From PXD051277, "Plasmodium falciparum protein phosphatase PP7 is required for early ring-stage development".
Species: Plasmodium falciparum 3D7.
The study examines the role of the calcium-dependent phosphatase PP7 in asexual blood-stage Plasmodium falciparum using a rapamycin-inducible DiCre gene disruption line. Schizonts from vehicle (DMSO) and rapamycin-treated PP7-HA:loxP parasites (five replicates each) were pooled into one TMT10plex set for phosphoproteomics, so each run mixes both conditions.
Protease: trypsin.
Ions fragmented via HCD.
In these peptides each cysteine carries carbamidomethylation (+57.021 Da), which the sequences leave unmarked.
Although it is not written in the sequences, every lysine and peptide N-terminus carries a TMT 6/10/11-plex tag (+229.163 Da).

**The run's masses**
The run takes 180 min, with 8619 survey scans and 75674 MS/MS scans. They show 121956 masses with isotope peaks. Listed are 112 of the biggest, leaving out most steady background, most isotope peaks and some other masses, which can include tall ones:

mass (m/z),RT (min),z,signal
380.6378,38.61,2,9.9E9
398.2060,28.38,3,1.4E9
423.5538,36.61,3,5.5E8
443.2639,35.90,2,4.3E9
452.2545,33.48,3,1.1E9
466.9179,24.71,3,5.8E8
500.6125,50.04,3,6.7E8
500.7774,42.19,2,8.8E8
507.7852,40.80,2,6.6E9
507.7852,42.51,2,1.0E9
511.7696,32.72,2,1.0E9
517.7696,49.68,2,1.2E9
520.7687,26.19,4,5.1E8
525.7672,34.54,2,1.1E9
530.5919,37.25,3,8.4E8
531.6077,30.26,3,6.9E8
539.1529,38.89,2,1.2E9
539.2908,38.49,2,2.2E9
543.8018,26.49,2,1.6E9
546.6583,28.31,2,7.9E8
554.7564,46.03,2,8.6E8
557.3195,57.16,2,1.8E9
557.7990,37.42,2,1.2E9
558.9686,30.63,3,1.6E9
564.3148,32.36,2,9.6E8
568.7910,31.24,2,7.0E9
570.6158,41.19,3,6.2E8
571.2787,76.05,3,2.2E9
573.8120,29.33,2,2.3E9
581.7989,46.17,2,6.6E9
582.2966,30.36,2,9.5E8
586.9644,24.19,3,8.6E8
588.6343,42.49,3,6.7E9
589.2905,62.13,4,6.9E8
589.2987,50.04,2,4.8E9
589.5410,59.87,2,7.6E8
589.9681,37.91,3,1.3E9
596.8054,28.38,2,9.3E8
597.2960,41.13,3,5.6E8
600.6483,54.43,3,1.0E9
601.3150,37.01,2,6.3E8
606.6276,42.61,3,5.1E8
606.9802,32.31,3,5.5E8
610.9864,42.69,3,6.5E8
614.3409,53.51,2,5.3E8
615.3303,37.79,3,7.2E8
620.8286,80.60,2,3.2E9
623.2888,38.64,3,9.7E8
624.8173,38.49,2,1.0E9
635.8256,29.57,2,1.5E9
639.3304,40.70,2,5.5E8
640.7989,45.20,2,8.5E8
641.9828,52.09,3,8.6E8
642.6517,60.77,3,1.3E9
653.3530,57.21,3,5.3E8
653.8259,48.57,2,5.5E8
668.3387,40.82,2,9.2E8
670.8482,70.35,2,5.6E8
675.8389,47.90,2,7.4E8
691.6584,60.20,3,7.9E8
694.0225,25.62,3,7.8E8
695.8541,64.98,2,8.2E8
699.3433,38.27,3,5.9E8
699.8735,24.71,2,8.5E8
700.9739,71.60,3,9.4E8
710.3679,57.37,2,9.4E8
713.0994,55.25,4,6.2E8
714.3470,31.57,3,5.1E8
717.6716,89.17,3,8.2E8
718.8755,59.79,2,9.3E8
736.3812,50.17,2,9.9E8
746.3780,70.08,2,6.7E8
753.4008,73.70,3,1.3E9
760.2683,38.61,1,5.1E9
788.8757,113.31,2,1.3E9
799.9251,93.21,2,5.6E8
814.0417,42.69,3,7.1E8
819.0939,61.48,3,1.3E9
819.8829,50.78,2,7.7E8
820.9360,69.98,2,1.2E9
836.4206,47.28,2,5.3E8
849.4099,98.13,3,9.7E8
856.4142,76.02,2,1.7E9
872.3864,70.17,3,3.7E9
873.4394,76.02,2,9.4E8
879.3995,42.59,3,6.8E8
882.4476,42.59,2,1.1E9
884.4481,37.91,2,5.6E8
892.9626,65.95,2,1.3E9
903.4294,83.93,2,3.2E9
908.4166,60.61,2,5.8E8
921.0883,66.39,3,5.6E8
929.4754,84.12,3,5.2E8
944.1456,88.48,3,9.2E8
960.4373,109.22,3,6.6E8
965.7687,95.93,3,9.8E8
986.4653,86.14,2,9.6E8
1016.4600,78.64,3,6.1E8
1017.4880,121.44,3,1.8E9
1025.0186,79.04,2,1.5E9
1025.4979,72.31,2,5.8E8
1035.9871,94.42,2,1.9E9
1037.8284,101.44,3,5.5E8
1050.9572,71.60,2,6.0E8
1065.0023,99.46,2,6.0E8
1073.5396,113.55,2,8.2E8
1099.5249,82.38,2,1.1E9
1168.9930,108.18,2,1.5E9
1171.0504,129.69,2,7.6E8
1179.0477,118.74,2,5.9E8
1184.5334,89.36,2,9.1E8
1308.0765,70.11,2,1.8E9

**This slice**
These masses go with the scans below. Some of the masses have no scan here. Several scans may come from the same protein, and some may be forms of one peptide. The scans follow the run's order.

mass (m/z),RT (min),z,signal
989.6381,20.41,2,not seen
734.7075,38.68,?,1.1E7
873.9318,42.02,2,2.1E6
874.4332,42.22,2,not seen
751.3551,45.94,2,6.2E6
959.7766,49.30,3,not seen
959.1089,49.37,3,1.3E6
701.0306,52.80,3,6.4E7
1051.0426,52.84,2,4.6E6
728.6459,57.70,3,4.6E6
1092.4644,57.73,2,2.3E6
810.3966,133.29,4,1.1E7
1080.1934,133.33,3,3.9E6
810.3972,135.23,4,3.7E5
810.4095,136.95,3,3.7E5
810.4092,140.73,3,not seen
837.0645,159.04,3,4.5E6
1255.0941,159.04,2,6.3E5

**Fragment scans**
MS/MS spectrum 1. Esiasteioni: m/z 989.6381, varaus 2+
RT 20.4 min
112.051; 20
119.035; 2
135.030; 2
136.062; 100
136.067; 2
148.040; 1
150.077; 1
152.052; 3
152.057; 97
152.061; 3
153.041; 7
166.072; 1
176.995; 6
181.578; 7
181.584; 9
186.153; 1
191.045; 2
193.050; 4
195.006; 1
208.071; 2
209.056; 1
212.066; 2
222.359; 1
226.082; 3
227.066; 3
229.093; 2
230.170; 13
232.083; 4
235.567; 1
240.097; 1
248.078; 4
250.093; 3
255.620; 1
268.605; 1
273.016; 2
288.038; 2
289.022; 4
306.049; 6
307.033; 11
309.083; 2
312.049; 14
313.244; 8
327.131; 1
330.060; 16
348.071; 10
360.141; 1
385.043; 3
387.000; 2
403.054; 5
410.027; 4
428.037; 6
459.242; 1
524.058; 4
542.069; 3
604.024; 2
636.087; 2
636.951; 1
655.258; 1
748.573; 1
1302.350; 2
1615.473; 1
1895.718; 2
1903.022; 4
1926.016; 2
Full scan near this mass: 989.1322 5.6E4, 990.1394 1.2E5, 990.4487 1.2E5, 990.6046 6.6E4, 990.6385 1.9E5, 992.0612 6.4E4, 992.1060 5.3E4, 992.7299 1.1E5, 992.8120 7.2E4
Peptide call: unidentified

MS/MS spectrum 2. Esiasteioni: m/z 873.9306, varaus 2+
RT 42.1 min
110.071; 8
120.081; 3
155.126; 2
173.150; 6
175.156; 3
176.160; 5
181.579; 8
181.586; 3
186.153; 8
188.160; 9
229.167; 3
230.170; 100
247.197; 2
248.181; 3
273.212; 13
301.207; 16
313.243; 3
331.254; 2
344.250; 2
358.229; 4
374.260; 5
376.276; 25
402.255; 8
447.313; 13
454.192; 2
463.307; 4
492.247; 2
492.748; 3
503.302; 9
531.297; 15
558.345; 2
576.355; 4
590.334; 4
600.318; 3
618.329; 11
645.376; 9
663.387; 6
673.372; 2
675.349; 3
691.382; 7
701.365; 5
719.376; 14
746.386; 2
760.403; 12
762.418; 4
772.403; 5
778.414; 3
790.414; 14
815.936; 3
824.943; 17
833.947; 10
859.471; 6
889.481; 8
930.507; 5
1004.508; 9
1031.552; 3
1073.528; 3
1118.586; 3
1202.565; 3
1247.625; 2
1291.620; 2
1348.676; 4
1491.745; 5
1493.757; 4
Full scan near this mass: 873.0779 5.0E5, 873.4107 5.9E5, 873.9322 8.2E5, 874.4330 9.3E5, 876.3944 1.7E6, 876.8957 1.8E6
Peptide call: ATESTAVDS[Phospho]EAK
Estimated probability: 99%
Close rivals: none in contention
Protein: RNA-binding protein, putative (PF3D7_1330800, Q8IE18)
Fragment ions:
110.071; 8 [?]
120.081; 3 [?]
155.126; 2 [?]
173.150; 6 [?]
175.156; 3 [?]
176.160; 5 [?]
181.579; 8 [?]
181.586; 3 [?]
186.153; 8 [?]
188.160; 9 [?]
229.167; 3 [?]
230.170; 100 [whole tag]
247.197; 2 [?]
248.181; 3 [?]
273.212; 13 [a1]
301.207; 16 [b1]
313.243; 3 [?]
331.254; 2 [?]
344.250; 2 [?]
358.229; 4 [?]
374.260; 5 [a2]
376.276; 25 [y1]
402.255; 8 [b2]
447.313; 13 [y2]
454.192; 2 [?]
463.307; 4 [?]
492.247; 2 [?]
492.748; 3 [?]
503.302; 9 [a3]
531.297; 15 [b3]
558.345; 2 [y3-H2O]
576.355; 4 [y3]
590.334; 4 [a4]
600.318; 3 [b4-H2O]
618.329; 11 [b4]
645.376; 9 [y4-H3PO4]
663.387; 6 [?]
673.372; 2 [?]
675.349; 3 [?]
691.382; 7 [a5]
701.365; 5 [b5-H2O]
719.376; 14 [b5]
746.386; 2 [?]
760.403; 12 [y5-H3PO4]
762.418; 4 [a6]
772.403; 5 [b6-H2O]
778.414; 3 [?]
790.414; 14 [b6]
815.936; 3 [?]
824.943; 17 [prec-H3PO4(2+)]
833.947; 10 [?]
859.471; 6 [y6-H3PO4]
889.481; 8 [b7]
930.507; 5 [y7-H3PO4]
1004.508; 9 [b8]
1031.552; 3 [y8-H3PO4]
1073.528; 3 [b9-H3PO4]
1118.586; 3 [y9-H3PO4]
1202.565; 3 [b10-H3PO4]
1247.625; 2 [y10-H3PO4]
1291.620; 2 [?]
1348.676; 4 [y11-H3PO4]
1491.745; 5 [?]
1493.757; 4 [?]

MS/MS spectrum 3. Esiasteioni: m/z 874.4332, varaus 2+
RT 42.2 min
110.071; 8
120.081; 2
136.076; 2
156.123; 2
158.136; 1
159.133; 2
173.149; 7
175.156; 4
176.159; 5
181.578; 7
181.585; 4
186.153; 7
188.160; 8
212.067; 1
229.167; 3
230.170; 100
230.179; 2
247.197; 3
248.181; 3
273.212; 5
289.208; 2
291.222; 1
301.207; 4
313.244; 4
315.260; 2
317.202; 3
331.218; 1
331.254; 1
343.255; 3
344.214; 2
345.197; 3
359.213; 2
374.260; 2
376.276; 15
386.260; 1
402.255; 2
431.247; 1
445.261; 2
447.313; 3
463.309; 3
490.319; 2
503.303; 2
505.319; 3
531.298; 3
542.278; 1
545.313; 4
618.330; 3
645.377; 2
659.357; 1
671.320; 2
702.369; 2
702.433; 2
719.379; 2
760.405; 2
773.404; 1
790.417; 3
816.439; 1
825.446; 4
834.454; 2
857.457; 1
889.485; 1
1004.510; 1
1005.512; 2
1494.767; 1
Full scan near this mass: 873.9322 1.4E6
Peptide call: ATESTAVDS[Phospho]EAK picked at isotope +1
Estimated probability: 99%
Close rivals: none in contention
Protein: RNA-binding protein, putative (PF3D7_1330800, Q8IE18)
Fragment ions:
110.071; 8 [?]
120.081; 2 [?]
136.076; 2 [?]
156.123; 2 [?]
158.136; 1 [?]
159.133; 2 [?]
173.149; 7 [?]
175.156; 4 [?]
176.159; 5 [?]
181.578; 7 [?]
181.585; 4 [?]
186.153; 7 [?]
188.160; 8 [?]
212.067; 1 [?]
229.167; 3 [?]
230.170; 100 [whole tag]
230.179; 2 [?]
247.197; 3 [?]
248.181; 3 [?]
273.212; 5 [a1]
289.208; 2 [?]
291.222; 1 [?]
301.207; 4 [b1]
313.244; 4 [?]
315.260; 2 [?]
317.202; 3 [?]
331.218; 1 [?]
331.254; 1 [?]
343.255; 3 [?]
344.214; 2 [?]
345.197; 3 [?]
359.213; 2 [?]
374.260; 2 [a2]
376.276; 15 [y1]
386.260; 1 [?]
402.255; 2 [b2]
431.247; 1 [?]
445.261; 2 [?]
447.313; 3 [y2]
463.309; 3 [?]
490.319; 2 [?]
503.303; 2 [a3]
505.319; 3 [?]
531.298; 3 [b3]
542.278; 1 [?]
545.313; 4 [?]
618.330; 3 [b4]
645.377; 2 [y4-H3PO4]
659.357; 1 [?]
671.320; 2 [?]
702.369; 2 [?]
702.433; 2 [?]
719.379; 2 [b5]
760.405; 2 [y5-H3PO4]
773.404; 1 [?]
790.417; 3 [b6]
816.439; 1 [?]
825.446; 4 [?]
834.454; 2 [?]
857.457; 1 [?]
889.485; 1 [b7]
1004.510; 1 [b8]
1005.512; 2 [b8 iso1]
1494.767; 1 [?]

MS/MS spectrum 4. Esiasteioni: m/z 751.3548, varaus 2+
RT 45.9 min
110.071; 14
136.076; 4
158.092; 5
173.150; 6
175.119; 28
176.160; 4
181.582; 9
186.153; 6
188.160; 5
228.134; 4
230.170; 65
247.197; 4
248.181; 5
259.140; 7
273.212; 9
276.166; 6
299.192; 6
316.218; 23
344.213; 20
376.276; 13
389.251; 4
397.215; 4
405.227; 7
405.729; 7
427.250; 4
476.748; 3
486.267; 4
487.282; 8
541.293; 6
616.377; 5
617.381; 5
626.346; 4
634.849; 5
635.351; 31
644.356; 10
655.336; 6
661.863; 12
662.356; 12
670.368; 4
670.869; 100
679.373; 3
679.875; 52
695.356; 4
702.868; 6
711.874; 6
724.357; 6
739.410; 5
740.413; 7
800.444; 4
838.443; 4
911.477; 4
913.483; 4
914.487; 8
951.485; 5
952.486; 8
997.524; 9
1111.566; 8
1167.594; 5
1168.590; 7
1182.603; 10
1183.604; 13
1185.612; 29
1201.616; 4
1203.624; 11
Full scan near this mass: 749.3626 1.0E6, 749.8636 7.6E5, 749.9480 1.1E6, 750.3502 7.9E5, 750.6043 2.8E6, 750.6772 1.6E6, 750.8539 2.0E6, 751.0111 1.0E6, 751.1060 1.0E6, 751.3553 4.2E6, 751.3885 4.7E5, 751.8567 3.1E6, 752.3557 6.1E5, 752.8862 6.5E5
Peptide call: NM[Oxidation]NNS[Phospho]LNLTR
Estimated probability: 90%
Close rivals: none in contention
Protein: Filament assembling protein, putative (PF3D7_0803200, Q8IAN2)
Fragment ions:
110.071; 14 [?]
136.076; 4 [?]
158.092; 5 [y1-NH3]
173.150; 6 [?]
175.119; 28 [y1]
176.160; 4 [?]
181.582; 9 [?]
186.153; 6 [?]
188.160; 5 [?]
228.134; 4 [?]
230.170; 65 [whole tag]
247.197; 4 [?]
248.181; 5 [?]
259.140; 7 [y2-NH3]
273.212; 9 [?]
276.166; 6 [y2]
299.192; 6 [?]
316.218; 23 [a1]
344.213; 20 [b1]
376.276; 13 [?]
389.251; 4 [y3]
397.215; 4 [?]
405.227; 7 [?]
405.729; 7 [?]
427.250; 4 [b2-CH4SO]
476.748; 3 [?]
486.267; 4 [y4-NH3]
487.282; 8 [?]
541.293; 6 [b3-CH4SO]
616.377; 5 [y5]
617.381; 5 [?]
626.346; 4 [?]
634.849; 5 [?]
635.351; 31 [?]
644.356; 10 [?]
655.336; 6 [b4-CH4SO]
661.863; 12 [?]
662.356; 12 [?]
670.368; 4 [?]
670.869; 100 [?]
679.373; 3 [?]
679.875; 52 [?]
695.356; 4 [?]
702.868; 6 [?]
711.874; 6 [?]
724.357; 6 [?]
739.410; 5 [?]
740.413; 7 [?]
800.444; 4 [?]
838.443; 4 [?]
911.477; 4 [?]
913.483; 4 [y8-H3PO4]
914.487; 8 [?]
951.485; 5 [?]
952.486; 8 [?]
997.524; 9 [?]
1111.566; 8 [?]
1167.594; 5 [?]
1168.590; 7 [?]
1182.603; 10 [?]
1183.604; 13 [?]
1185.612; 29 [?]
1201.616; 4 [?]
1203.624; 11 [?]

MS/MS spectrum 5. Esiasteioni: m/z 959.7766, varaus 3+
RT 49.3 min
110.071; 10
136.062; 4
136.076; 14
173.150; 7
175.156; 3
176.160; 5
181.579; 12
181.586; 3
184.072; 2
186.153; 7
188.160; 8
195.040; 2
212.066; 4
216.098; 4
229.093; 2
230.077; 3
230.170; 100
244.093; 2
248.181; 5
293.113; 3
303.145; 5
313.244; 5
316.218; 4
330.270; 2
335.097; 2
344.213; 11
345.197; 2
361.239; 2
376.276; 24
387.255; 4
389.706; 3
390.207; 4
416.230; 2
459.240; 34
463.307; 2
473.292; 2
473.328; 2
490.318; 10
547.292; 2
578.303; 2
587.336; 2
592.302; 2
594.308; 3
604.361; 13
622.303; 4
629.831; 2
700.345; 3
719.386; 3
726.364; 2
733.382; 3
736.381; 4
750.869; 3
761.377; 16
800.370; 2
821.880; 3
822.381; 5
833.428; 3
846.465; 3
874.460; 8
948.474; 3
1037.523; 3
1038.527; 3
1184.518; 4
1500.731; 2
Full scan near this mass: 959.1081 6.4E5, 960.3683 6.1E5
Peptide call: NDYRIYETNEDGNDNNDNNK picked at isotope +2
Estimated probability: 85%
Close rivals: NDYRIYETNEDGNDN[Deamidated]NDNNK picked at isotope +1 (5%)
The extra dalton could be deamidation or an isotope peak.
Protein: BSD domain-containing protein (PF3D7_0323600, O97305)
Fragment ions (top candidate):
110.071; 10 [?]
136.062; 4 [?]
136.076; 14 [Imm-Y]
173.150; 7 [?]
175.156; 3 [?]
176.160; 5 [?]
181.579; 12 [?]
181.586; 3 [?]
184.072; 2 [?]
186.153; 7 [?]
188.160; 8 [?]
195.040; 2 [?]
212.066; 4 [?]
216.098; 4 [?]
229.093; 2 [?]
230.077; 3 [?]
230.170; 100 [whole tag]
244.093; 2 [?]
248.181; 5 [?]
293.113; 3 [?]
303.145; 5 [?]
313.244; 5 [?]
316.218; 4 [a1]
330.270; 2 [?]
335.097; 2 [?]
344.213; 11 [b1]
345.197; 2 [?]
361.239; 2 [?]
376.276; 24 [y1]
387.255; 4 [?]
389.706; 3 [b4(2+)]
390.207; 4 [b4(2+) iso1]
416.230; 2 [?]
459.240; 34 [b2]
463.307; 2 [?]
473.292; 2 [y2-NH3]
473.328; 2 [?]
490.318; 10 [y2]
547.292; 2 [?]
578.303; 2 [?]
587.336; 2 [y3-NH3]
592.302; 2 [b7(2+)]
594.308; 3 [a3]
604.361; 13 [y3]
622.303; 4 [b3]
629.831; 2 [?]
700.345; 3 [?]
719.386; 3 [y4]
726.364; 2 [?]
733.382; 3 [?]
736.381; 4 [?]
750.869; 3 [?]
761.377; 16 [b4-NH3]
800.370; 2 [?]
821.880; 3 [b11(2+)]
822.381; 5 [b11(2+) iso1]
833.428; 3 [y5]
846.465; 3 [?]
874.460; 8 [b5-NH3]
948.474; 3 [?]
1037.523; 3 [b6-NH3]
1038.527; 3 [b6-NH3 iso1]
1184.518; 4 [?]
1500.731; 2 [?]

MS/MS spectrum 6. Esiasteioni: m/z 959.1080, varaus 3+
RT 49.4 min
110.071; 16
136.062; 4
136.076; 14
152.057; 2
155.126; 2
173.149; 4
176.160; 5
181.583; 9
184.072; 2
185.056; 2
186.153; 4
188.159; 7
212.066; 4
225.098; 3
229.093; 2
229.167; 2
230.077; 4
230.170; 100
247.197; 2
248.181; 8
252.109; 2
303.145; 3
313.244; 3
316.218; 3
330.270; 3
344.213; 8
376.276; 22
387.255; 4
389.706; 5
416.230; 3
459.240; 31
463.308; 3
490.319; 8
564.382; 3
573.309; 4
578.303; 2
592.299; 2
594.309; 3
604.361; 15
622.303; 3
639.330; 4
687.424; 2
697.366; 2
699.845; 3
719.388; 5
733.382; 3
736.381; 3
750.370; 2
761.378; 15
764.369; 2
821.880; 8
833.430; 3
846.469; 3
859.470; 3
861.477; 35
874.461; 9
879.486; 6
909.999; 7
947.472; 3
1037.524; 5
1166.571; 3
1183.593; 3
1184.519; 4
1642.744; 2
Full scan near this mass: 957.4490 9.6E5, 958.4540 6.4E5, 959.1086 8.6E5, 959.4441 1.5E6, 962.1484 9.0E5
Peptide call: NDYRIYETNEDGNDNNDNNK
Estimated probability: 99%
Close rivals: none in contention
Protein: BSD domain-containing protein (PF3D7_0323600, O97305)
Fragment ions:
110.071; 16 [?]
136.062; 4 [?]
136.076; 14 [Imm-Y]
152.057; 2 [?]
155.126; 2 [?]
173.149; 4 [?]
176.160; 5 [?]
181.583; 9 [?]
184.072; 2 [?]
185.056; 2 [?]
186.153; 4 [?]
188.159; 7 [?]
212.066; 4 [?]
225.098; 3 [?]
229.093; 2 [?]
229.167; 2 [?]
230.077; 4 [?]
230.170; 100 [whole tag]
247.197; 2 [?]
248.181; 8 [?]
252.109; 2 [?]
303.145; 3 [?]
313.244; 3 [?]
316.218; 3 [a1]
330.270; 3 [?]
344.213; 8 [b1]
376.276; 22 [y1]
387.255; 4 [?]
389.706; 5 [b4(2+)]
416.230; 3 [?]
459.240; 31 [b2]
463.308; 3 [?]
490.319; 8 [y2]
564.382; 3 [?]
573.309; 4 [?]
578.303; 2 [?]
592.299; 2 [b7(2+)]
594.309; 3 [a3]
604.361; 15 [y3]
622.303; 3 [b3]
639.330; 4 [?]
687.424; 2 [?]
697.366; 2 [?]
699.845; 3 [b9(2+)]
719.388; 5 [y4]
733.382; 3 [?]
736.381; 3 [?]
750.370; 2 [?]
761.378; 15 [b4-NH3]
764.369; 2 [b10(2+)]
821.880; 8 [b11(2+)]
833.430; 3 [y5]
846.469; 3 [?]
859.470; 3 [?]
861.477; 35 [?]
874.461; 9 [b5-NH3]
879.486; 6 [?]
909.999; 7 [?]
947.472; 3 [y6]
1037.524; 5 [b6-NH3]
1166.571; 3 [b7-NH3]
1183.593; 3 [b7]
1184.519; 4 [?]
1642.744; 2 [b11]

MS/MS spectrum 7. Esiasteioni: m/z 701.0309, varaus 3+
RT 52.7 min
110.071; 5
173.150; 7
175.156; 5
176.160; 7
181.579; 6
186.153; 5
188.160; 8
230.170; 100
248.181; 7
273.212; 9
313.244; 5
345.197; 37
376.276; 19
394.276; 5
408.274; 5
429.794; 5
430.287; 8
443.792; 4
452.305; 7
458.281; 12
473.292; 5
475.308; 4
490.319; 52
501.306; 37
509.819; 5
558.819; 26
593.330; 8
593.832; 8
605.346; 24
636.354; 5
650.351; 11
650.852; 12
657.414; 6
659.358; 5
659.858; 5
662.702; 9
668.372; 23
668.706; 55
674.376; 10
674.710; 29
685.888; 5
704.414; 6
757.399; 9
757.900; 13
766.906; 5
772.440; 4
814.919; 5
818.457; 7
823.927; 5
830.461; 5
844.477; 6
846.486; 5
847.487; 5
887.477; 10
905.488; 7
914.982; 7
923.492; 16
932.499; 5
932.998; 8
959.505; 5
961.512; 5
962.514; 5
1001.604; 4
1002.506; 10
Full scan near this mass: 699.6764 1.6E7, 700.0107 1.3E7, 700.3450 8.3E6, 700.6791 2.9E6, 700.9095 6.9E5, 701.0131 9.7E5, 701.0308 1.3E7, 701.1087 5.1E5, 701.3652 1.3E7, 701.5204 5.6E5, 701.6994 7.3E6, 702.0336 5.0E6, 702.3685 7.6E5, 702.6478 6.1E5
Peptide call: DIKADDS[Phospho]NVDNK
Estimated probability: 99%
Close rivals: none in contention
Protein: RNA-binding protein, putative (PF3D7_1330800, Q8IE18)
Fragment ions:
110.071; 5 [?]
173.150; 7 [?]
175.156; 5 [?]
176.160; 7 [?]
181.579; 6 [?]
186.153; 5 [?]
188.160; 8 [?]
230.170; 100 [whole tag]
248.181; 7 [?]
273.212; 9 [?]
313.244; 5 [?]
345.197; 37 [b1]
376.276; 19 [y1]
394.276; 5 [?]
408.274; 5 [b3(2+)]
429.794; 5 [?]
430.287; 8 [a2]
443.792; 4 [b4(2+)]
452.305; 7 [?]
458.281; 12 [b2]
473.292; 5 [y2-NH3]
475.308; 4 [?]
490.319; 52 [y2]
501.306; 37 [b5(2+)]
509.819; 5 [?]
558.819; 26 [b6(2+)]
593.330; 8 [b7-H3PO4(2+)]
593.832; 8 [b7-H3PO4(2+) iso1]
605.346; 24 [y3]
636.354; 5 [?]
650.351; 11 [b8-H3PO4(2+)]
650.852; 12 [b8-H3PO4(2+) iso1]
657.414; 6 [int. IKAD]
659.358; 5 [int. KADD]
659.858; 5 [?]
662.702; 9 [?]
668.372; 23 [prec-H3PO4(3+)]
668.706; 55 [?]
674.376; 10 [?]
674.710; 29 [?]
685.888; 5 [?]
704.414; 6 [y4]
757.399; 9 [b10-H3PO4(2+)]
757.900; 13 [b10-H3PO4(2+) iso1]
766.906; 5 [?]
772.440; 4 [?]
814.919; 5 [?]
818.457; 7 [y5]
823.927; 5 [?]
830.461; 5 [?]
844.477; 6 [?]
846.486; 5 [?]
847.487; 5 [?]
887.477; 10 [y6-H3PO4]
905.488; 7 [?]
914.982; 7 [?]
923.492; 16 [?]
932.499; 5 [?]
932.998; 8 [?]
959.505; 5 [?]
961.512; 5 [?]
962.514; 5 [?]
1001.604; 4 [b5]
1002.506; 10 [y7-H3PO4]

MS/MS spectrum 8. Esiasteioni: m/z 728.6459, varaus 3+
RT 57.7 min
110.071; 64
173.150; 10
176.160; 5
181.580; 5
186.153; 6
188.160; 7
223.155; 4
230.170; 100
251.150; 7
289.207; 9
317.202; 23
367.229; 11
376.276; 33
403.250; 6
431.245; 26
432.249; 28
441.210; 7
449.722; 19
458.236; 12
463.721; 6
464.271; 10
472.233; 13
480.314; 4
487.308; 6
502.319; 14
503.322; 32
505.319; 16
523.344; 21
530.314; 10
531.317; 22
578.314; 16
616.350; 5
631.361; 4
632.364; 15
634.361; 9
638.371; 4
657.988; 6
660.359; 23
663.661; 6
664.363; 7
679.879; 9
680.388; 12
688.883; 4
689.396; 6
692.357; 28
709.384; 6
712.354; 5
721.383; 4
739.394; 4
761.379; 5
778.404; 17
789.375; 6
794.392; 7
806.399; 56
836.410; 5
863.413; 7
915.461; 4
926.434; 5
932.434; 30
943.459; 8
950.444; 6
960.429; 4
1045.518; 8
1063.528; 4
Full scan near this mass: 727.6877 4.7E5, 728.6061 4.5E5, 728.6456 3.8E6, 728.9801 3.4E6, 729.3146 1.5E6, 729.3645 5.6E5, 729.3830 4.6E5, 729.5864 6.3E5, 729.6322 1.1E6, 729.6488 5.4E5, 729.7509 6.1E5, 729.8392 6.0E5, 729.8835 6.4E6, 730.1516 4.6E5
Peptide call: SFNNNHLS[Phospho]S[Phospho]CEEK
Estimated probability: 99%
Close rivals: none in contention
Protein: Filament assembling protein, putative (PF3D7_0803200, Q8IAN2)
Fragment ions:
110.071; 64 [Imm-H]
173.150; 10 [?]
176.160; 5 [?]
181.580; 5 [?]
186.153; 6 [?]
188.160; 7 [?]
223.155; 4 [?]
230.170; 100 [whole tag]
251.150; 7 [?]
289.207; 9 [a1]
317.202; 23 [b1]
367.229; 11 [?]
376.276; 33 [y1]
403.250; 6 [?]
431.245; 26 [?]
432.249; 28 [?]
441.210; 7 [?]
449.722; 19 [?]
458.236; 12 [?]
463.721; 6 [b6-NH3(2+)]
464.271; 10 [b2]
472.233; 13 [b6(2+)]
480.314; 4 [?]
487.308; 6 [y2-H2O]
502.319; 14 [?]
503.322; 32 [?]
505.319; 16 [y2]
523.344; 21 [?]
530.314; 10 [?]
531.317; 22 [?]
578.314; 16 [b3]
616.350; 5 [y3-H2O]
631.361; 4 [?]
632.364; 15 [?]
634.361; 9 [y3]
638.371; 4 [?]
657.988; 6 [?]
660.359; 23 [?]
663.661; 6 [?]
664.363; 7 [a4]
679.879; 9 [?]
680.388; 12 [?]
688.883; 4 [?]
689.396; 6 [?]
692.357; 28 [b4]
709.384; 6 [?]
712.354; 5 [?]
721.383; 4 [?]
739.394; 4 [?]
761.379; 5 [?]
778.404; 17 [a5]
789.375; 6 [b5-NH3]
794.392; 7 [y4]
806.399; 56 [b5]
836.410; 5 [?]
863.413; 7 [y5-H3PO4]
915.461; 4 [a6]
926.434; 5 [b6-NH3]
932.434; 30 [?]
943.459; 8 [b6]
950.444; 6 [?]
960.429; 4 [?]
1045.518; 8 [?]
1063.528; 4 [?]

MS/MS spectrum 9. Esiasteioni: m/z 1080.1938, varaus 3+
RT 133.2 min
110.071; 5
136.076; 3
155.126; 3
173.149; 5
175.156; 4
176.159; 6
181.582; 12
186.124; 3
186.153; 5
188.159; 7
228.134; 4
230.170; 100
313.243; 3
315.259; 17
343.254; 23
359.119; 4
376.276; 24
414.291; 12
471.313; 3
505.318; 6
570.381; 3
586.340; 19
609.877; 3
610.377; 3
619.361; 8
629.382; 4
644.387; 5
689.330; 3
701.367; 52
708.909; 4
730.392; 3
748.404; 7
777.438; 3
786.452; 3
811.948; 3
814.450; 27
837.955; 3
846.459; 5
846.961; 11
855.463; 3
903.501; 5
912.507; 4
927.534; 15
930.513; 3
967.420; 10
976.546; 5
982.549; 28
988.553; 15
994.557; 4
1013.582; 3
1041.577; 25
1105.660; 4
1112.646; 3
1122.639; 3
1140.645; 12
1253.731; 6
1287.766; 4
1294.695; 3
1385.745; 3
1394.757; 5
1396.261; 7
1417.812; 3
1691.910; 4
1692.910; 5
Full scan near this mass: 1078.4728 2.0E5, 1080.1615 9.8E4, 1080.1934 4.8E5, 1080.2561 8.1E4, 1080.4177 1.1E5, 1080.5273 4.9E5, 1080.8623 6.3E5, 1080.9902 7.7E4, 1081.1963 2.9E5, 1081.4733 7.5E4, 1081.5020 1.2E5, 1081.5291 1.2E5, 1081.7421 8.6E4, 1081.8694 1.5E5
Peptide call: IAGDDLLNVLS[Phospho]S[Phospho]HES[Phospho]LKENEK
Estimated probability: 98%
Close rivals: none in contention
Protein: BSD domain-containing protein (PF3D7_0323600, O97305)
Fragment ions:
110.071; 5 [Imm-H]
136.076; 3 [?]
155.126; 3 [?]
173.149; 5 [?]
175.156; 4 [?]
176.159; 6 [?]
181.582; 12 [?]
186.124; 3 [?]
186.153; 5 [?]
188.159; 7 [?]
228.134; 4 [int. LN]
230.170; 100 [whole tag]
313.243; 3 [?]
315.259; 17 [a1]
343.254; 23 [b1]
359.119; 4 [int. AGDD]
376.276; 24 [y1]
414.291; 12 [b2]
471.313; 3 [b3]
505.318; 6 [y2]
570.381; 3 [?]
586.340; 19 [b4]
609.877; 3 [y6(2+)]
610.377; 3 [y6(2+) iso1]
619.361; 8 [y3]
629.382; 4 [?]
644.387; 5 [y7-H3PO4(2+)]
689.330; 3 [?]
701.367; 52 [b5]
708.909; 4 [y8-H3PO4(2+)]
730.392; 3 [y4-H2O]
748.404; 7 [y4]
777.438; 3 [y9-H3PO4(2+)]
786.452; 3 [a6]
811.948; 3 [?]
814.450; 27 [b6]
837.955; 3 [?]
846.459; 5 [?]
846.961; 11 [?]
855.463; 3 [?]
903.501; 5 [?]
912.507; 4 [?]
927.534; 15 [b7]
930.513; 3 [?]
967.420; 10 [?]
976.546; 5 [?]
982.549; 28 [?]
988.553; 15 [?]
994.557; 4 [?]
1013.582; 3 [a8]
1041.577; 25 [b8]
1105.660; 4 [y5]
1112.646; 3 [a9]
1122.639; 3 [b9-H2O]
1140.645; 12 [b9]
1253.731; 6 [b10]
1287.766; 4 [y7-H3PO4]
1294.695; 3 [?]
1385.745; 3 [y7]
1394.757; 5 [?]
1396.261; 7 [?]
1417.812; 3 [?]
1691.910; 4 [?]
1692.910; 5 [?]

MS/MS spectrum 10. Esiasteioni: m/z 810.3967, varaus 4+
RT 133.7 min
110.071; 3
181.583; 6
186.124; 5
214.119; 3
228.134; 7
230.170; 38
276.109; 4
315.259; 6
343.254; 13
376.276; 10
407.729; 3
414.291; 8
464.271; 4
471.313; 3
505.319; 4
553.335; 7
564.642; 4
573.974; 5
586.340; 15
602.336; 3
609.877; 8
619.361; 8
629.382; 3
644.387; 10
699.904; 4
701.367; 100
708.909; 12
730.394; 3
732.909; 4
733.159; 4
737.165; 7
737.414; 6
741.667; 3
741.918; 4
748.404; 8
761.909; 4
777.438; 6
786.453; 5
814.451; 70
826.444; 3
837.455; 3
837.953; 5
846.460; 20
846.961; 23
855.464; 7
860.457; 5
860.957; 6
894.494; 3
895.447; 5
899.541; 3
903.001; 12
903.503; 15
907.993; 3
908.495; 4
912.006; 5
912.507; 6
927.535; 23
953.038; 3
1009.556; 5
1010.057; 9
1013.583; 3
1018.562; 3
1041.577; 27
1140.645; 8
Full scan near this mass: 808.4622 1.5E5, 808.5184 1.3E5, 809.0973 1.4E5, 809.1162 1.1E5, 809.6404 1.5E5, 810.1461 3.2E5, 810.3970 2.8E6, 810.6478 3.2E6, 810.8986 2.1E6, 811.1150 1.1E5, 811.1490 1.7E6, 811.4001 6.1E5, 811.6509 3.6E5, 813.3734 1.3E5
Same neutral mass as scan 9, at another charge. Recurring here: scan 9's b7, b8, b9, y1, y2, y3, y4 and y6(2+).
Peptide call: IAGDDLLNVLS[Phospho]S[Phospho]HES[Phospho]LKENEK
Estimated probability: 98%
Close rivals: none in contention
Protein: BSD domain-containing protein (PF3D7_0323600, O97305)
Fragment ions:
110.071; 3 [Imm-H]
181.583; 6 [?]
186.124; 5 [int. NV-CO]
214.119; 3 [int. NV]
228.134; 7 [int. LN]
230.170; 38 [whole tag]
276.109; 4 [?]
315.259; 6 [a1]
343.254; 13 [b1]
376.276; 10 [y1]
407.729; 3 [?]
414.291; 8 [b2]
464.271; 4 [?]
471.313; 3 [b3]
505.319; 4 [y2]
553.335; 7 [y5(2+)]
564.642; 4 [?]
573.974; 5 [?]
586.340; 15 [b4]
602.336; 3 [y3-NH3]
609.877; 8 [y6(2+)]
619.361; 8 [y3]
629.382; 3 [?]
644.387; 10 [y7-H3PO4(2+)]
699.904; 4 [?]
701.367; 100 [b5]
708.909; 12 [y8-H3PO4(2+)]
730.394; 3 [y4-H2O]
732.909; 4 [?]
733.159; 4 [?]
737.165; 7 [?]
737.414; 6 [?]
741.667; 3 [?]
741.918; 4 [?]
748.404; 8 [y4]
761.909; 4 [?]
777.438; 6 [y9-H3PO4(2+)]
786.453; 5 [a6]
814.451; 70 [b6]
826.444; 3 [?]
837.455; 3 [?]
837.953; 5 [?]
846.460; 20 [?]
846.961; 23 [?]
855.464; 7 [?]
860.457; 5 [?]
860.957; 6 [?]
894.494; 3 [?]
895.447; 5 [?]
899.541; 3 [a7]
903.001; 12 [?]
903.503; 15 [?]
907.993; 3 [?]
908.495; 4 [?]
912.006; 5 [?]
912.507; 6 [?]
927.535; 23 [b7]
953.038; 3 [?]
1009.556; 5 [?]
1010.057; 9 [?]
1013.583; 3 [a8]
1018.562; 3 [?]
1041.577; 27 [b8]
1140.645; 8 [b9]

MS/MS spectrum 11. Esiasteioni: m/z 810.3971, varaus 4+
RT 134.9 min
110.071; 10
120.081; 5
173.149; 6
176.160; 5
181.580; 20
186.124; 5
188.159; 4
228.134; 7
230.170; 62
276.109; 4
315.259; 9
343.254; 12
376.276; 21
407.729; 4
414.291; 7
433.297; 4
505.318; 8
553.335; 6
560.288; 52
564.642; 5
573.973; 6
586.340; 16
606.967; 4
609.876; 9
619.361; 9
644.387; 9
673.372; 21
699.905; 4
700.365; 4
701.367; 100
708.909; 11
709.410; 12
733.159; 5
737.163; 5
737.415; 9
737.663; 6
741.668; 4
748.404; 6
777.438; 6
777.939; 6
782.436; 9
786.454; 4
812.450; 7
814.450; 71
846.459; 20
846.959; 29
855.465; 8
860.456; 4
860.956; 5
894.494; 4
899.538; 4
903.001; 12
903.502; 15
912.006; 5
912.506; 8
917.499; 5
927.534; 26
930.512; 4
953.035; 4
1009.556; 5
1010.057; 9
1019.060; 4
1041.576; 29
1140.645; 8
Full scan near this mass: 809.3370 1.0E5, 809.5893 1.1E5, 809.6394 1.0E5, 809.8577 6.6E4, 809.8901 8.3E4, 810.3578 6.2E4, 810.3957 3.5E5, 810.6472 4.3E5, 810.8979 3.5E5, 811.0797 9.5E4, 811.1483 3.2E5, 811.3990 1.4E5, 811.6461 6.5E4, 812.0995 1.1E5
The same neutral mass as scan 9, in a different charge state, but 2 min later. Recurring here: scan 9's b7, b8, b9, y1, y2, y3, y4 and y6(2+).
Peptide call: IAGDDLLNVLS[Phospho]S[Phospho]HES[Phospho]LKENEK
Estimated probability: 98%
Close rivals: none in contention
Protein: BSD domain-containing protein (PF3D7_0323600, O97305)
Fragment ions:
110.071; 10 [Imm-H]
120.081; 5 [?]
173.149; 6 [?]
176.160; 5 [?]
181.580; 20 [?]
186.124; 5 [?]
188.159; 4 [?]
228.134; 7 [int. LN]
230.170; 62 [whole tag]
276.109; 4 [?]
315.259; 9 [a1]
343.254; 12 [b1]
376.276; 21 [y1]
407.729; 4 [?]
414.291; 7 [b2]
433.297; 4 [?]
505.318; 8 [y2]
553.335; 6 [y5(2+)]
560.288; 52 [?]
564.642; 5 [?]
573.973; 6 [?]
586.340; 16 [b4]
606.967; 4 [?]
609.876; 9 [y6(2+)]
619.361; 9 [y3]
644.387; 9 [y7-H3PO4(2+)]
673.372; 21 [a5]
699.905; 4 [?]
700.365; 4 [?]
701.367; 100 [b5]
708.909; 11 [y8-H3PO4(2+)]
709.410; 12 [y8-H3PO4(2+) iso1]
733.159; 5 [?]
737.163; 5 [?]
737.415; 9 [?]
737.663; 6 [?]
741.668; 4 [?]
748.404; 6 [y4]
777.438; 6 [y9-H3PO4(2+)]
777.939; 6 [y9-H3PO4(2+) iso1]
782.436; 9 [?]
786.454; 4 [a6]
812.450; 7 [?]
814.450; 71 [b6]
846.459; 20 [?]
846.959; 29 [?]
855.465; 8 [?]
860.456; 4 [?]
860.956; 5 [?]
894.494; 4 [?]
899.538; 4 [a7]
903.001; 12 [?]
903.502; 15 [?]
912.006; 5 [?]
912.506; 8 [?]
917.499; 5 [?]
927.534; 26 [b7]
930.512; 4 [?]
953.035; 4 [?]
1009.556; 5 [?]
1010.057; 9 [?]
1019.060; 4 [?]
1041.576; 29 [b8]
1140.645; 8 [b9]

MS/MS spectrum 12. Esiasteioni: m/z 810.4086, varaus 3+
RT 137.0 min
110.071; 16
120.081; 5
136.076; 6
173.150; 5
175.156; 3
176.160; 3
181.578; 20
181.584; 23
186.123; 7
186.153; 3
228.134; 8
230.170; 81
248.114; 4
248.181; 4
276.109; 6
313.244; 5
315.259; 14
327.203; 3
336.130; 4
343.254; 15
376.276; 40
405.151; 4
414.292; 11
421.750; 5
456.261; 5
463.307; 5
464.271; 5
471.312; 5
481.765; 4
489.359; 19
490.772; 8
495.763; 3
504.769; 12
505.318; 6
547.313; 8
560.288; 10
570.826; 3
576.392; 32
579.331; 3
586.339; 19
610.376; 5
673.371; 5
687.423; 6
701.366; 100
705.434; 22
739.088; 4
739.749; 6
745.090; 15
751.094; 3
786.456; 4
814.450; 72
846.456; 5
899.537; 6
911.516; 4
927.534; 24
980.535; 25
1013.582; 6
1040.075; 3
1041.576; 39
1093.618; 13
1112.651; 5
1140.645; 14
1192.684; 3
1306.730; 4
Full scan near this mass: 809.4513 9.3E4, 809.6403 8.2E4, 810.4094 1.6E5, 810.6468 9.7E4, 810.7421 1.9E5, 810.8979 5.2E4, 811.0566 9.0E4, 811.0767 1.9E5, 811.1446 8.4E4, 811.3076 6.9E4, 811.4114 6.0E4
Relative to scan 10, the neutral mass is about 809.35 Da lighter. Shared peaks include scan 10's b3, b4, b5, b6, b7, b8, b9 and y1.
Peptide call: IAGDDLLNVLS[Phospho]S[Phospho]HESLK
Estimated probability: 99%
Close rivals: none in contention
Protein: BSD domain-containing protein (PF3D7_0323600, O97305)
Fragment ions:
110.071; 16 [Imm-H]
120.081; 5 [?]
136.076; 6 [?]
173.150; 5 [?]
175.156; 3 [?]
176.160; 3 [?]
181.578; 20 [?]
181.584; 23 [?]
186.123; 7 [?]
186.153; 3 [?]
228.134; 8 [int. LN]
230.170; 81 [whole tag]
248.114; 4 [?]
248.181; 4 [?]
276.109; 6 [?]
313.244; 5 [?]
315.259; 14 [a1]
327.203; 3 [int. LNV]
336.130; 4 [?]
343.254; 15 [b1]
376.276; 40 [y1]
405.151; 4 [?]
414.292; 11 [b2]
421.750; 5 [y5(2+)]
456.261; 5 [y6-H3PO4(2+)]
463.307; 5 [?]
464.271; 5 [?]
471.312; 5 [b3]
481.765; 4 [?]
489.359; 19 [y2]
490.772; 8 [?]
495.763; 3 [?]
504.769; 12 [?]
505.318; 6 [?]
547.313; 8 [?]
560.288; 10 [?]
570.826; 3 [?]
576.392; 32 [y3]
579.331; 3 [?]
586.339; 19 [b4]
610.376; 5 [?]
673.371; 5 [a5]
687.423; 6 [y4-H2O]
701.366; 100 [b5]
705.434; 22 [y4]
739.088; 4 [?]
739.749; 6 [?]
745.090; 15 [?]
751.094; 3 [?]
786.456; 4 [a6]
814.450; 72 [b6]
846.456; 5 [?]
899.537; 6 [a7]
911.516; 4 [y6-H3PO4]
927.534; 24 [b7]
980.535; 25 [?]
1013.582; 6 [a8]
1040.075; 3 [?]
1041.576; 39 [b8]
1093.618; 13 [?]
1112.651; 5 [a9]
1140.645; 14 [b9]
1192.684; 3 [?]
1306.730; 4 [?]

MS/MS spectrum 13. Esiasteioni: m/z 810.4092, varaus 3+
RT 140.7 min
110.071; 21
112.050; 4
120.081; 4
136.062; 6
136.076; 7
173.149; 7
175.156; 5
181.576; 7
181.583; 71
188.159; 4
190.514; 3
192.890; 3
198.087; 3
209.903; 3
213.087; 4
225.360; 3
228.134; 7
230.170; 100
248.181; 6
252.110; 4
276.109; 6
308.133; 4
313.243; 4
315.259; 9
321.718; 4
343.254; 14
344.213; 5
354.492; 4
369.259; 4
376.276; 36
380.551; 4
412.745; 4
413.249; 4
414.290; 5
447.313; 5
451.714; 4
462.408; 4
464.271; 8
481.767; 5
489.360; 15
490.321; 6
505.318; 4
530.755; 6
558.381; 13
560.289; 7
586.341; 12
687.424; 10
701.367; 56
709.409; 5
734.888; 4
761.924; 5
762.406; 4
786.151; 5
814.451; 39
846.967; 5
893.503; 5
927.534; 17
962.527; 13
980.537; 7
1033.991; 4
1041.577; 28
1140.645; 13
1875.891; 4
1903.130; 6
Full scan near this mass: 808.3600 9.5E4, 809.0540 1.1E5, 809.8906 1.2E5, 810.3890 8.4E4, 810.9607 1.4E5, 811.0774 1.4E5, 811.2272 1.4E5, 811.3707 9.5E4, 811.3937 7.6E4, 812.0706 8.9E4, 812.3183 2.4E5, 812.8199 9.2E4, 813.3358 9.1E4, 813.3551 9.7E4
Same precursor as scan 12, but 4 min later. A modification may sit on another residue here, which would move the fragments between the two sites. Recurring here: that scan's b4, b5, b6, b7, b8, b9, y1 and y2.
Peptide call: IAGDDLLNVLSS[Phospho]HES[Phospho]LK
Estimated probability: 50%
Close rivals: IAGDDLLNVLS[Phospho]SHES[Phospho]LK (45%)
The peaks do not settle the modification site.
Protein: BSD domain-containing protein (PF3D7_0323600, O97305)
Fragment ions (top candidate):
110.071; 21 [Imm-H]
112.050; 4 [?]
120.081; 4 [?]
136.062; 6 [?]
136.076; 7 [?]
173.149; 7 [?]
175.156; 5 [?]
181.576; 7 [?]
181.583; 71 [?]
188.159; 4 [?]
190.514; 3 [?]
192.890; 3 [?]
198.087; 3 [?]
209.903; 3 [?]
213.087; 4 [?]
225.360; 3 [?]
228.134; 7 [int. LN]
230.170; 100 [whole tag]
248.181; 6 [?]
252.110; 4 [?]
276.109; 6 [?]
308.133; 4 [?]
313.243; 4 [?]
315.259; 9 [a1]
321.718; 4 [?]
343.254; 14 [b1]
344.213; 5 [y4-H3PO4(2+)]
354.492; 4 [?]
369.259; 4 [?]
376.276; 36 [y1]
380.551; 4 [?]
412.745; 4 [y5-H3PO4(2+)]
413.249; 4 [y5-H3PO4(2+) iso1]
414.290; 5 [b2]
447.313; 5 [?]
451.714; 4 [?]
462.408; 4 [?]
464.271; 8 [?]
481.767; 5 [?]
489.360; 15 [y2]
490.321; 6 [?]
505.318; 4 [?]
530.755; 6 [?]
558.381; 13 [y3-H3PO4]
560.289; 7 [?]
586.341; 12 [b4]
687.424; 10 [y4-H3PO4]
701.367; 56 [b5]
709.409; 5 [?]
734.888; 4 [?]
761.924; 5 [?]
762.406; 4 [?]
786.151; 5 [?]
814.451; 39 [b6]
846.967; 5 [?]
893.503; 5 [?]
927.534; 17 [b7]
962.527; 13 [?]
980.537; 7 [?]
1033.991; 4 [?]
1041.577; 28 [b8]
1140.645; 13 [b9]
1875.891; 4 [?]
1903.130; 6 [?]

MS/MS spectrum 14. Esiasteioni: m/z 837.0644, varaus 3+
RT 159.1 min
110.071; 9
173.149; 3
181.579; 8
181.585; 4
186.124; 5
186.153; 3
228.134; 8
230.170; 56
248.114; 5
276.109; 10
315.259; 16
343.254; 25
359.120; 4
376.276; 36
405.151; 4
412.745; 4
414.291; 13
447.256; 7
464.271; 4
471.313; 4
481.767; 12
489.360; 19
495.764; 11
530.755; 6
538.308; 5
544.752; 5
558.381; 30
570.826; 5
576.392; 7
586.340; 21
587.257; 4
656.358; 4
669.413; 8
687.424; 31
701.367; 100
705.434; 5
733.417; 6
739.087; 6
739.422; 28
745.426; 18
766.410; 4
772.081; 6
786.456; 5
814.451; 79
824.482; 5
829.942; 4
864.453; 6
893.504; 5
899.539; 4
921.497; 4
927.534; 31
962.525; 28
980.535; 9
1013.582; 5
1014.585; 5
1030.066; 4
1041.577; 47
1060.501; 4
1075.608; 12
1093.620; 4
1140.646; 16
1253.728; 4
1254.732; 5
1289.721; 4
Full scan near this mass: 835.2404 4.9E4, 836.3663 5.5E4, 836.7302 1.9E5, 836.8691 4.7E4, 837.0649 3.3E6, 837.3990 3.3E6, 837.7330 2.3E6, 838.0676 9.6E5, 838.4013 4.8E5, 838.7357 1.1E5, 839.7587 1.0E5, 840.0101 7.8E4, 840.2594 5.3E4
Compared with scan 12, the neutral mass is about 79.97 Da heavier. Recurring here: that scan's b4, b5, b6, b7, b8, b9, y1 and y2. Moved by the same mass: scan 12's y3 to 656.36.
Peptide call: IAGDDLLNVLS[Phospho]S[Phospho]HES[Phospho]LK
Estimated probability: 99%
Close rivals: none in contention
Protein: BSD domain-containing protein (PF3D7_0323600, O97305)
Fragment ions:
110.071; 9 [Imm-H]
173.149; 3 [?]
181.579; 8 [?]
181.585; 4 [?]
186.124; 5 [?]
186.153; 3 [?]
228.134; 8 [int. LN]
230.170; 56 [whole tag]
248.114; 5 [?]
276.109; 10 [?]
315.259; 16 [a1]
343.254; 25 [b1]
359.120; 4 [int. AGDD]
376.276; 36 [y1]
405.151; 4 [?]
412.745; 4 [y5-H3PO4(2+)]
414.291; 13 [b2]
447.256; 7 [?]
464.271; 4 [?]
471.313; 4 [b3]
481.767; 12 [?]
489.360; 19 [y2]
495.764; 11 [?]
530.755; 6 [?]
538.308; 5 [?]
544.752; 5 [?]
558.381; 30 [y3-H3PO4]
570.826; 5 [?]
576.392; 7 [?]
586.340; 21 [b4]
587.257; 4 [?]
656.358; 4 [y3]
669.413; 8 [?]
687.424; 31 [y4-H3PO4]
701.367; 100 [b5]
705.434; 5 [?]
733.417; 6 [?]
739.087; 6 [?]
739.422; 28 [?]
745.426; 18 [?]
766.410; 4 [?]
772.081; 6 [?]
786.456; 5 [a6]
814.451; 79 [b6]
824.482; 5 [y5-H3PO4]
829.942; 4 [?]
864.453; 6 [?]
893.504; 5 [?]
899.539; 4 [a7]
921.497; 4 [?]
927.534; 31 [b7]
962.525; 28 [?]
980.535; 9 [?]
1013.582; 5 [a8]
1014.585; 5 [a8 iso1]
1030.066; 4 [?]
1041.577; 47 [b8]
1060.501; 4 [?]
1075.608; 12 [?]
1093.620; 4 [?]
1140.646; 16 [b9]
1253.728; 4 [b10]
1254.732; 5 [b10 iso1]
1289.721; 4 [?]

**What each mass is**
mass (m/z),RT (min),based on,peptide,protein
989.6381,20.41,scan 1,no label,-
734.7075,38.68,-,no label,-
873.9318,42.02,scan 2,ATESTAVDS[Phospho]EAK,"RNA-binding protein, putative (Q8IE18)"
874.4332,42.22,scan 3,ATESTAVDS[Phospho]EAK picked at isotope +1,"RNA-binding protein, putative (Q8IE18)"
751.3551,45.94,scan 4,NM[Oxidation]NNS[Phospho]LNLTR,"Filament assembling protein, putative (Q8IAN2)"
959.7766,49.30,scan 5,NDYRIYETNEDGNDNNDNNK picked at isotope +2,BSD domain-containing protein (O97305)
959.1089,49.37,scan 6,NDYRIYETNEDGNDNNDNNK,BSD domain-containing protein (O97305)
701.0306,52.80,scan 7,DIKADDS[Phospho]NVDNK,"RNA-binding protein, putative (Q8IE18)"
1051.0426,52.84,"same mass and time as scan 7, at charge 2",DIKADDS[Phospho]NVDNK,"RNA-binding protein, putative (Q8IE18)"
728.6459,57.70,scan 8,SFNNNHLS[Phospho]S[Phospho]CEEK,"Filament assembling protein, putative (Q8IAN2)"
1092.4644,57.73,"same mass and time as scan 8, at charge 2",SFNNNHLS[Phospho]S[Phospho]CEEK,"Filament assembling protein, putative (Q8IAN2)"
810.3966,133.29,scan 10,IAGDDLLNVLS[Phospho]S[Phospho]HES[Phospho]LKENEK,BSD domain-containing protein (O97305)
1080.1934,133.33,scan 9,IAGDDLLNVLS[Phospho]S[Phospho]HES[Phospho]LKENEK,BSD domain-containing protein (O97305)
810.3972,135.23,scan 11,IAGDDLLNVLS[Phospho]S[Phospho]HES[Phospho]LKENEK,BSD domain-containing protein (O97305)
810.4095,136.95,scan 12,IAGDDLLNVLS[Phospho]S[Phospho]HESLK,BSD domain-containing protein (O97305)
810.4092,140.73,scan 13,IAGDDLLNVLSS[Phospho]HES[Phospho]LK (site uncertain),BSD domain-containing protein (O97305)
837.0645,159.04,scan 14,IAGDDLLNVLS[Phospho]S[Phospho]HES[Phospho]LK,BSD domain-containing protein (O97305)
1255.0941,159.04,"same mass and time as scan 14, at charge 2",IAGDDLLNVLS[Phospho]S[Phospho]HES[Phospho]LK,BSD domain-containing protein (O97305)

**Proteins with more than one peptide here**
- Scans 2, 3 and 7: 2 peptides of RNA-binding protein, putative (PF3D7_1330800, Q8IE18). These scans cover residues 20-43 of its 596 residues.
- Scans 4 and 8: 2 peptides of Filament assembling protein, putative (PF3D7_0803200, Q8IAN2). These scans cover residues 36-48 and 259-268 of its 728 residues.
- Scans 5, 6, 9, 10, 11, 12, 13 and 14: 3 peptides of BSD domain-containing protein (PF3D7_0323600, O97305). These scans cover residues 136-155 and 176-196 of its 670 residues.